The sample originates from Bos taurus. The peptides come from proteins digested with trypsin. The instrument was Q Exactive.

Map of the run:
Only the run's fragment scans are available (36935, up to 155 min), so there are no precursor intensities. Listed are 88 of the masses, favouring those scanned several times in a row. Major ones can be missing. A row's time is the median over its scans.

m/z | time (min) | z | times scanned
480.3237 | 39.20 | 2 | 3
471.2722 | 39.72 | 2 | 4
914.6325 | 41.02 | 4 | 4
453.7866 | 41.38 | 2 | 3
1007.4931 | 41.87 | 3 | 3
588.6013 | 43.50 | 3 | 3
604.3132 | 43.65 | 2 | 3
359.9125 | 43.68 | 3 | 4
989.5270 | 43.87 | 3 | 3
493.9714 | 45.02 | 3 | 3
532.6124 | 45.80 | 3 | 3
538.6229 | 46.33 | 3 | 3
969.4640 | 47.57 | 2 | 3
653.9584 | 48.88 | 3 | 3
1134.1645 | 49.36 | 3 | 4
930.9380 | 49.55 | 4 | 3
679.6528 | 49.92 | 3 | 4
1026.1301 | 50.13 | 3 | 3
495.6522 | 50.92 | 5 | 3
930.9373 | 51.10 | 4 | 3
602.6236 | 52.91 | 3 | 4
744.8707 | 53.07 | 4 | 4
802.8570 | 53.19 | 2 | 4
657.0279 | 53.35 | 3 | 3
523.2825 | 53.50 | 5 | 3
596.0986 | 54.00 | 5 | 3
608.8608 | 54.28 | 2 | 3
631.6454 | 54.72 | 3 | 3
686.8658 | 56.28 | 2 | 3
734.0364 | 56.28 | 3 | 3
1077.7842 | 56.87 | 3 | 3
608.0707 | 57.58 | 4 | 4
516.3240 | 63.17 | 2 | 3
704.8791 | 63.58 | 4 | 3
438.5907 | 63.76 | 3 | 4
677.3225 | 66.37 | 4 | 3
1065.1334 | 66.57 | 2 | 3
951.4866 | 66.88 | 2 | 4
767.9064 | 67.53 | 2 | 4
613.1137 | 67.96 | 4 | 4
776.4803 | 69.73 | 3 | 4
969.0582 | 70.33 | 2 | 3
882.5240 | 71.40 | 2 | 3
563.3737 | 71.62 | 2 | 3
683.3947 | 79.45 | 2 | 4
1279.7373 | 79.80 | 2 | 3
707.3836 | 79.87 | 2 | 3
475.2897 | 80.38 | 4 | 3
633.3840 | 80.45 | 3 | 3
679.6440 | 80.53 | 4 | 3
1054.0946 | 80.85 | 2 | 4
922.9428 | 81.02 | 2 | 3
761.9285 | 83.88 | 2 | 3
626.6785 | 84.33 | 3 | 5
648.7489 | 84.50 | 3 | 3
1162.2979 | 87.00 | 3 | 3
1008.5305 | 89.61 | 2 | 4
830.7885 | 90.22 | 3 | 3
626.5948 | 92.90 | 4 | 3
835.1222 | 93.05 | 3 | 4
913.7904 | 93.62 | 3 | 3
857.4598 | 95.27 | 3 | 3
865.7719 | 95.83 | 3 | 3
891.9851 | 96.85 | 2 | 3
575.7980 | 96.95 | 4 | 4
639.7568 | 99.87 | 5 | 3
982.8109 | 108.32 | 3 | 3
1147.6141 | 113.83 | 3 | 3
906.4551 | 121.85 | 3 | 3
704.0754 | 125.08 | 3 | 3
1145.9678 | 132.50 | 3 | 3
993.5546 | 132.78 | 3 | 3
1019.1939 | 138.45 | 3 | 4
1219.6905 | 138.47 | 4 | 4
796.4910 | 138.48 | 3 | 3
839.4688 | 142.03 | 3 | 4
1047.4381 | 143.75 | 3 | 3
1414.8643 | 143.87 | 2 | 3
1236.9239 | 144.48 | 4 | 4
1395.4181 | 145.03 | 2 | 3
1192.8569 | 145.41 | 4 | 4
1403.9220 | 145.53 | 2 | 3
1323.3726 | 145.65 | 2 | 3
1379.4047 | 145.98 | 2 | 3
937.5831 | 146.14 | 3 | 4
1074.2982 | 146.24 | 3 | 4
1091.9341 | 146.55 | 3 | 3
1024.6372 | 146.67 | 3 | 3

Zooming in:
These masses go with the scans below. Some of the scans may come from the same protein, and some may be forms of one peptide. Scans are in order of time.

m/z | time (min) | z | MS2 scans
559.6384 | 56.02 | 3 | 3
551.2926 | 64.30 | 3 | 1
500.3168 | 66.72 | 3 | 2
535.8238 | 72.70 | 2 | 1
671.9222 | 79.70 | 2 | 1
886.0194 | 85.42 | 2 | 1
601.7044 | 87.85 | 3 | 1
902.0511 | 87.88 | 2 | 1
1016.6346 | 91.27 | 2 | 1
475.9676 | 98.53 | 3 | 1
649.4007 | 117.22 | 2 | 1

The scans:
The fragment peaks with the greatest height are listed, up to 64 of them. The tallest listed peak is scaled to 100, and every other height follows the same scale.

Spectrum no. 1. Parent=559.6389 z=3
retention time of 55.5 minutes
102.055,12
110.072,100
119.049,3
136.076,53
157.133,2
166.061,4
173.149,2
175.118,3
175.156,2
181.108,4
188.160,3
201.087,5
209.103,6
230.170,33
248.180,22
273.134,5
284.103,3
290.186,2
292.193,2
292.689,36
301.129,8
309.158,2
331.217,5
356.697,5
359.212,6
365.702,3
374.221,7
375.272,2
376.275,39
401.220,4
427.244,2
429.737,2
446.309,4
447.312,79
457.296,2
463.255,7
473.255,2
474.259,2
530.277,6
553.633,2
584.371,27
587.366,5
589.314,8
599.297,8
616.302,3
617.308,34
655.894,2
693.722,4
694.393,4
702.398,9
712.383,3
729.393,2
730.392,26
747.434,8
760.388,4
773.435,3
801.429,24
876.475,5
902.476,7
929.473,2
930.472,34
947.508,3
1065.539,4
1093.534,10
Ion assignments:
102.055,E immonium
110.072,H immonium
136.076,Y immonium
181.108,int(HA-28)
201.087,int(AE)
209.103,int(HA)
230.170,whole tag
273.134,int(YH-28)
292.689,y3^2
301.129,int(YH)
331.217,a1
359.212,b1
374.221,y4^2
376.275,y1
429.737,y5-18^2
447.312,y2
473.255,b3
474.259,y6^2
530.277,b4
553.633,parent-18^3
584.371,y3
589.314,a5
599.297,b5-18
617.308,b5
702.398,a6
712.383,b6-18
730.392,b6
747.434,y4
773.435,a7
801.429,b7
876.475,y5
902.476,a8
930.472,b8
947.508,y6
1065.539,a9
1093.534,b9
Candidate: [TMT6plex]-EGGGSLAEYHAK[TMT6plex] (99%)
Protein: Apolipoprotein A-I (APOA1, P15497)

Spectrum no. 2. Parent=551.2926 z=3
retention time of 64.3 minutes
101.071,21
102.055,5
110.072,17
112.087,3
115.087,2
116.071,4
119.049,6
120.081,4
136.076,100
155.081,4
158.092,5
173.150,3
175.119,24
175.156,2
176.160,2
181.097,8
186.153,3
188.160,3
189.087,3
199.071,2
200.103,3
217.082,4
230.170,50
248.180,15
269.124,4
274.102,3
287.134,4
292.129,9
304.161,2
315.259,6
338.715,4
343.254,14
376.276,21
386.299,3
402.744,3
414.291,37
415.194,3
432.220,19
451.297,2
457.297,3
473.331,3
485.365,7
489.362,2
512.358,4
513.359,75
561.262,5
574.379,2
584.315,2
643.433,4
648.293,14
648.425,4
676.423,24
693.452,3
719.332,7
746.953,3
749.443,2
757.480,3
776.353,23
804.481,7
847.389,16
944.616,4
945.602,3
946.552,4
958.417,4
Ion assignments:
101.071,Q immonium
102.055,E immonium
112.087,R-17 immonium
136.076,Y immonium
158.092,y1-17
175.119,y1
189.087,int(SE-28)
199.071,int(SE-18)
200.103,int(QA)
217.082,int(SE)
230.170,whole tag
274.102,int(SEG)
287.134,y2-17
292.129,int(YQ)
304.161,y2
315.259,a1
343.254,b1
386.299,a2
414.291,b2
415.194,y4-17
432.220,y4
485.365,a3
513.359,b3
561.262,y5
648.293,y6
648.425,a4
676.423,b4
719.332,y7
776.353,y8
804.481,b5
847.389,y9
958.417,y10-17
Candidate: [TMT6plex]-LAVYQAGASEGAER with an M+1 precursor (99%)
Protein: Apolipoprotein E (APOE, Q03247)

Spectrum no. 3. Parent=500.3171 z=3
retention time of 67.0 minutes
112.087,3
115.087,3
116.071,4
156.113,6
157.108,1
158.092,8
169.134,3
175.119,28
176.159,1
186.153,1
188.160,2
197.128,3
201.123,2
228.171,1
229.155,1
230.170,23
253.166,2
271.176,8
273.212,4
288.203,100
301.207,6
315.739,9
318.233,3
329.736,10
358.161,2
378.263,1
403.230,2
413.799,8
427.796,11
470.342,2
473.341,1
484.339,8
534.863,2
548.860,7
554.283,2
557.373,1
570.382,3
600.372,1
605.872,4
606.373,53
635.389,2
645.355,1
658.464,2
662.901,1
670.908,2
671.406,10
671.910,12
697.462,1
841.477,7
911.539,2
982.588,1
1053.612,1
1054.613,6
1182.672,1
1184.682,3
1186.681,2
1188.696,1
Ion assignments:
112.087,R-17 immonium
157.108,y1-18
158.092,y1-17
169.134,int(PV-28)
175.119,y1
197.128,int(PV)
230.170,whole tag
271.176,y2-17
273.212,a1
288.203,y2
301.207,b1
329.736,b2^2
358.161,int(LED)
378.263,b3^2
403.230,y3
427.796,b4^2
484.339,b5^2
548.860,b6^2
554.283,int(PVLED)
606.373,b7^2
645.355,y5
658.464,b2
841.477,y7
Candidate: [TMT6plex]-AK[TMT6plex]PVLEDLR (99%)
Protein: Apolipoprotein A-I (APOA1, P15497)

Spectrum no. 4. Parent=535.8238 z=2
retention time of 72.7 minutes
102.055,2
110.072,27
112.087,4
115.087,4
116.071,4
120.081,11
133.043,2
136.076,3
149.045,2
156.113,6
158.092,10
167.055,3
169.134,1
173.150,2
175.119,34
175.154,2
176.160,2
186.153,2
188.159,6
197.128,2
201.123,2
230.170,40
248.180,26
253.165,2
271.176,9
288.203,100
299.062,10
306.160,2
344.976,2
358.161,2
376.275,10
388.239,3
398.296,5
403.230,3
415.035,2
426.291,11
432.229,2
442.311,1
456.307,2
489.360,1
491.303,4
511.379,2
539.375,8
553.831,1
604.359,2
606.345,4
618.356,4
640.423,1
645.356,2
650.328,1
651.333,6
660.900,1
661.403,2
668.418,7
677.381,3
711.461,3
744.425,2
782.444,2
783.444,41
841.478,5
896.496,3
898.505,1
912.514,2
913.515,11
Compared with scan 3, this peptide measures about 428.30 Da lighter. Recurring here: that scan's y1, y2, y3 and y5.
Ion assignments:
102.055,E immonium
112.087,R-17 immonium
158.092,y1-17
175.119,y1
230.170,whole tag
271.176,y2-17
288.203,y2
358.161,int(LED)
398.296,a2
403.230,y3
426.291,b2
511.379,a3
539.375,b3
640.423,a4
645.356,y5
668.418,b4
744.425,y6
783.444,b5
Candidate: [TMT6plex]-PVLEDLR (99%)
Protein: Apolipoprotein A-I (APOA1, P15497)

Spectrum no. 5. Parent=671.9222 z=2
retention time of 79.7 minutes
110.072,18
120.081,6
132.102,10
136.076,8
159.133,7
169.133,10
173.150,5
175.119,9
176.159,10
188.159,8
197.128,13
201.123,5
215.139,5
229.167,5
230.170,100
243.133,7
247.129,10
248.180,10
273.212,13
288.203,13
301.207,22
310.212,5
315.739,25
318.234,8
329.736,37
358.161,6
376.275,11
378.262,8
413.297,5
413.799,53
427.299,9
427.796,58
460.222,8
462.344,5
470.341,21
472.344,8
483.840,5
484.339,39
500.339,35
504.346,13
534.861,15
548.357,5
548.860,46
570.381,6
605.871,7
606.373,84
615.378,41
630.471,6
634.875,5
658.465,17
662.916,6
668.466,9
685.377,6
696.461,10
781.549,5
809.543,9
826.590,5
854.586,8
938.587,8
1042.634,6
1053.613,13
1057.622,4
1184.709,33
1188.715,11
Against scan 3, the neutral mass is about 156.10 Da lighter. Recurring here: that scan's b1, b2, b4^2, b5^2, b6^2 and b7^2. Shifted by that mass: scan 3's y2 to 132.102 (y1 here), y3 to 247.129 (y2 here), y7 to 685.377 (y6 here).
Ion assignments:
132.102,y1
230.170,whole tag
247.129,y2
273.212,a1
301.207,b1
310.212,int(PVL)
358.161,y3-18
427.796,b4^2
484.339,b5^2
548.860,b6^2
606.373,b7^2
630.471,a2
658.465,b2
662.916,parent-18^2
685.377,y6
826.590,a4
854.586,b4
1042.634,y7
Candidate: [TMT6plex]-AK[TMT6plex]PVLEDL (99%)
Protein: Apolipoprotein A-I (APOA1, P15497)

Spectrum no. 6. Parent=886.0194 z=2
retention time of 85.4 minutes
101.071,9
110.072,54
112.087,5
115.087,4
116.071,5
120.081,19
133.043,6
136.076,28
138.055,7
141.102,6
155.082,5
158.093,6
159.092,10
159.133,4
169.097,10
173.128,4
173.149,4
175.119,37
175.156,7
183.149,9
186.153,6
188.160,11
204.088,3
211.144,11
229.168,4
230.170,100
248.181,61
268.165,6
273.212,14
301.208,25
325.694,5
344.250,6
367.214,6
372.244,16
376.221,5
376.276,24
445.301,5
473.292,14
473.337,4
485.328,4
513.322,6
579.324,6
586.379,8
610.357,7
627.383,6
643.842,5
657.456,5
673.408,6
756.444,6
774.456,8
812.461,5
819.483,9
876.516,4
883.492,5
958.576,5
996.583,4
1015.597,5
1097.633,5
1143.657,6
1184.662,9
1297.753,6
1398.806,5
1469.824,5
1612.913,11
Ion assignments:
101.071,Q immonium
112.087,R-17 immonium
158.093,y1-17
175.119,y1
230.170,whole tag
273.212,a1
301.208,b1
344.250,a2
372.244,b2
445.301,a3
473.292,b3
586.379,b4
610.357,y5-17
627.383,y5
673.408,b5
756.444,b6-18
774.456,b6
812.461,y7
876.516,parent-18^2
883.492,y8
958.576,b8
996.583,y9
1015.597,b9
1097.633,y10
1143.657,b10
1184.662,y11
1297.753,y12
1398.806,y13
1469.824,y14
Candidate: [TMT6plex]-AATLSTLAGQPLLER with an M+1 precursor (99%)
Protein: Apolipoprotein E (APOE, Q03247)

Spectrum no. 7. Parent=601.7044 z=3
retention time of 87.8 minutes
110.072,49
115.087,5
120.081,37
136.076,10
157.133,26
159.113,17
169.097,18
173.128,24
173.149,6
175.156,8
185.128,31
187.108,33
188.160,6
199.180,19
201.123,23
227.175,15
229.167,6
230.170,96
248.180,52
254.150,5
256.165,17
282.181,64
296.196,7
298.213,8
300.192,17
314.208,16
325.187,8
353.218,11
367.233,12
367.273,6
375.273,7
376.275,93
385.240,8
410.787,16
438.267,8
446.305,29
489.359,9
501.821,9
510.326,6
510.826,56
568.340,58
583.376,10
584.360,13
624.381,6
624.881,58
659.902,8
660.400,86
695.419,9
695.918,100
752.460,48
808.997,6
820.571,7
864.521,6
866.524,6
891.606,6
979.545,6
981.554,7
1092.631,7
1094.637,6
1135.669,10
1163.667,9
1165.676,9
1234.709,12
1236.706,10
Ion assignments:
157.133,int(LA-28)
159.113,a2
169.097,b2-18
173.128,int(SI-28)
185.128,int(LA)
187.108,b2
199.180,int(IL-28)
201.123,int(SI)
227.175,int(IL)
230.170,whole tag
256.165,int(LAA)
282.181,b3-18
296.196,int(SIL-18)
298.213,int(ILA)
300.192,b3
314.208,int(SIL)
367.273,y2^2
376.275,y1
410.787,y3^2
446.305,y4^2
501.821,y5-18^2
510.826,y5^2
568.340,y6^2
624.881,y7^2
660.400,y8^2
695.918,y9^2
752.460,y10^2
808.997,y11^2
820.571,y3
891.606,y4
1135.669,y6
Candidate: VSILAAIDEASK[TMT6plex]K[TMT6plex] (99%)
Protein: Apolipoprotein A-I (APOA1, P15497)

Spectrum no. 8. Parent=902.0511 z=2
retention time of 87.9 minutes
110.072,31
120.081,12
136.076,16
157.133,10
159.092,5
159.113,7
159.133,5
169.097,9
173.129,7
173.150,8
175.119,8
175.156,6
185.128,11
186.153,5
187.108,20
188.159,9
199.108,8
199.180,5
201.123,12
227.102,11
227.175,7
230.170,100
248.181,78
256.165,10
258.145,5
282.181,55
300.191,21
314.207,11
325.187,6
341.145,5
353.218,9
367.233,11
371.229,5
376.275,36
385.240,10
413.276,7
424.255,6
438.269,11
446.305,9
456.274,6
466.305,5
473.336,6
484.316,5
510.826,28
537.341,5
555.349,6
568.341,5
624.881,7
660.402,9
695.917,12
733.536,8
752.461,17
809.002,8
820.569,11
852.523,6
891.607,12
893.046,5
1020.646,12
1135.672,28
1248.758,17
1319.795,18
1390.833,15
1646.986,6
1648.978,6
Same neutral mass as scan 7, at another charge and at about the same time. The peaks in common include that scan's y4, y6, y6^2, y7^2, y8^2, y9^2, y10^2 and y11^2.
Ion assignments:
157.133,int(LA-28)
159.113,a2
169.097,b2-18
173.129,int(SI-28)
185.128,int(LA)
187.108,b2
199.180,int(IL-28)
201.123,int(SI)
227.175,int(IL)
230.170,whole tag
256.165,int(LAA)
282.181,b3-18
300.191,b3
314.207,int(SIL)
376.275,y1
413.276,b4
466.305,b5-18
484.316,b5
537.341,b6-18
555.349,b6
568.341,y6^2
624.881,y7^2
660.402,y8^2
695.917,y9^2
733.536,y2
752.461,y10^2
809.002,y11^2
820.569,y3
852.523,y12^2
891.607,y4
893.046,parent-18^2
1020.646,y5
1135.672,y6
1248.758,y7
1319.795,y8
1390.833,y9
Candidate: VSILAAIDEASK[TMT6plex]K[TMT6plex] (99%)
Protein: Apolipoprotein A-I (APOA1, P15497)

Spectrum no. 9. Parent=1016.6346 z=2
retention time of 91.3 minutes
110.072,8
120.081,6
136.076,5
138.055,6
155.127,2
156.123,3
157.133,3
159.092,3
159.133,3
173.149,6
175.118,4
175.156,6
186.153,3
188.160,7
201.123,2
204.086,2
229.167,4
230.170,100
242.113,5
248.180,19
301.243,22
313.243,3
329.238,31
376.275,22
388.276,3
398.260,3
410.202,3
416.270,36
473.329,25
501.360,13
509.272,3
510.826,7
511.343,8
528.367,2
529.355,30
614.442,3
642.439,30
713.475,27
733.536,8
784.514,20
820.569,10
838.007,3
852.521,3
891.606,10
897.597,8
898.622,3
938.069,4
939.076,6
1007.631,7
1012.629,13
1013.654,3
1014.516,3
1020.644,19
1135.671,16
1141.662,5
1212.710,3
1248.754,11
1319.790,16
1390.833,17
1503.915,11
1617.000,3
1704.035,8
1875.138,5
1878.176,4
Against scan 7, the neutral mass is about 229.16 Da heavier. Shared peaks include that scan's y1, y3, y4 and y6. Moved by the same mass: that scan's b2 to 416.270, b3 to 529.355.
Ion assignments:
201.123,int(SI)
230.170,whole tag
301.243,a1
329.238,b1
376.275,y1
388.276,a2
398.260,b2-18
416.270,b2
501.360,a3
511.343,b3-18
529.355,b3
614.442,a4
642.439,b4
713.475,b5
733.536,y2
784.514,b6
820.569,y3
852.521,y12^2
891.606,y4
897.597,b7
1007.631,parent-18^2
1012.629,b8
1020.644,y5
1135.671,y6
1141.662,b9
1212.710,b10
1248.754,y7
1319.790,y8
1390.833,y9
1503.915,y10
1617.000,y11
1704.035,y12
Candidate: [TMT6plex]-VSILAAIDEASK[TMT6plex]K[TMT6plex] (99%)
Protein: Apolipoprotein A-I (APOA1, P15497)

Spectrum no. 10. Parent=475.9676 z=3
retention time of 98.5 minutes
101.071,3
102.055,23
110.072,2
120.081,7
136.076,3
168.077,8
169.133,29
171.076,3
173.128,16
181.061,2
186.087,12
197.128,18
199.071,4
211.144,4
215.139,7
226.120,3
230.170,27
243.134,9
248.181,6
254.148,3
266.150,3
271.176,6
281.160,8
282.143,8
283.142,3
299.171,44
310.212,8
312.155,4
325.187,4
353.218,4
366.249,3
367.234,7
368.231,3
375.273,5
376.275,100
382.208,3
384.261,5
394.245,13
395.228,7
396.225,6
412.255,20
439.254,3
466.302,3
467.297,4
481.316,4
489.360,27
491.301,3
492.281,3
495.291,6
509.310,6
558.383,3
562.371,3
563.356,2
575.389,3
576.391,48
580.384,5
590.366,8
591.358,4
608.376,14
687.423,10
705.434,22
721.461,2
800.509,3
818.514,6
Ion assignments:
101.071,a1
102.055,E immonium
168.077,b2-18
169.133,int(PV-28)
186.087,b2
197.128,int(PV)
211.144,int(LP)
215.139,int(LE-28)
230.170,whole tag
243.134,int(LE)
271.176,a3
281.160,b3-18
282.143,b3-17
299.171,b3
310.212,int(LPV)
353.218,y4^2
376.275,y1
384.261,a4
394.245,b4-18
395.228,b4-17
412.255,b4
439.254,int(PVLE)
481.316,a5
489.360,y2
491.301,b5-18
492.281,b5-17
509.310,b5
558.383,y3-18
576.391,y3
580.384,a6
590.366,b6-18
608.376,b6
687.423,y4-18
705.434,y4
721.461,b7
800.509,y5-18
818.514,y5
Candidate: QGLLPVLESLK[TMT6plex] (99%)
Protein: Apolipoprotein A-I (APOA1, P15497)

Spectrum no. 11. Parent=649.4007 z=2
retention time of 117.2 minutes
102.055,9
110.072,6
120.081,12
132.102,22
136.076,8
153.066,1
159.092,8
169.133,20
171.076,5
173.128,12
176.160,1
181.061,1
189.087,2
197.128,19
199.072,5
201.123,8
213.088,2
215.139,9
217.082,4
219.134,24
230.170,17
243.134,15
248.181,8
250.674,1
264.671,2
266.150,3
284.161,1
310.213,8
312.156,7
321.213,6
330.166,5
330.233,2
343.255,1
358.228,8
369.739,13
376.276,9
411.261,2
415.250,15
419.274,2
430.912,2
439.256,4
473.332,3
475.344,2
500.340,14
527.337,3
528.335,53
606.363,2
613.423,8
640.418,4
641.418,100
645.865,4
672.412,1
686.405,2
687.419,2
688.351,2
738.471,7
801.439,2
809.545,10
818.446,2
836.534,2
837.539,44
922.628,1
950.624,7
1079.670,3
Ion assignments:
102.055,E immonium
132.102,y1
169.133,int(PV-28)
189.087,int(ES-28)
197.128,int(PV)
199.072,int(ES-18)
201.123,y2-18
215.139,int(LE-28)
217.082,int(ES)
219.134,y2
230.170,whole tag
243.134,int(LE)
310.213,int(LPV)
330.166,y3-18
330.233,a1
358.228,b1
415.250,b2
439.256,int(PVLE)
500.340,a3
528.335,b3
613.423,a4
641.418,b4
738.471,b5
809.545,a6
837.539,b6
922.628,a7
950.624,b7
1079.670,b8
Candidate: [TMT6plex]-QGLLPVLESL (99%)
Protein: Apolipoprotein A-I (APOA1, P15497)

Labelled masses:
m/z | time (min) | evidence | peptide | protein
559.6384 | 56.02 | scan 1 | [TMT6plex]-EGGGSLAEYHAK[TMT6plex] | APOA1
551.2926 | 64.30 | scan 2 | [TMT6plex]-LAVYQAGASEGAER with an M+1 precursor | APOE
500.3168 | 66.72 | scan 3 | [TMT6plex]-AK[TMT6plex]PVLEDLR | APOA1
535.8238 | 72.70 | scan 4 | [TMT6plex]-PVLEDLR | APOA1
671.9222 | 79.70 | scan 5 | [TMT6plex]-AK[TMT6plex]PVLEDL | APOA1
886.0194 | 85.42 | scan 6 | [TMT6plex]-AATLSTLAGQPLLER with an M+1 precursor | APOE
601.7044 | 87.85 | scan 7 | VSILAAIDEASK[TMT6plex]K[TMT6plex] | APOA1
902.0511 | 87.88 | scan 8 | VSILAAIDEASK[TMT6plex]K[TMT6plex] | APOA1
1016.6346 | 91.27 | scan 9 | [TMT6plex]-VSILAAIDEASK[TMT6plex]K[TMT6plex] | APOA1
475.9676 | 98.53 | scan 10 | QGLLPVLESLK[TMT6plex] | APOA1
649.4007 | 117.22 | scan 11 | [TMT6plex]-QGLLPVLESL | APOA1

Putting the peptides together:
- Scans 1, 3, 4, 5, 7, 8, 9, 10 and 11: 7 peptides of Apolipoprotein A-I (APOA1, P15497). These scans cover residues 206-217 and 229-261 of its 265 residues.
- Scans 2 and 6: 2 peptides of Apolipoprotein E (APOE, Q03247). These scans cover residues 176-189 and 209-223 of its 316 residues.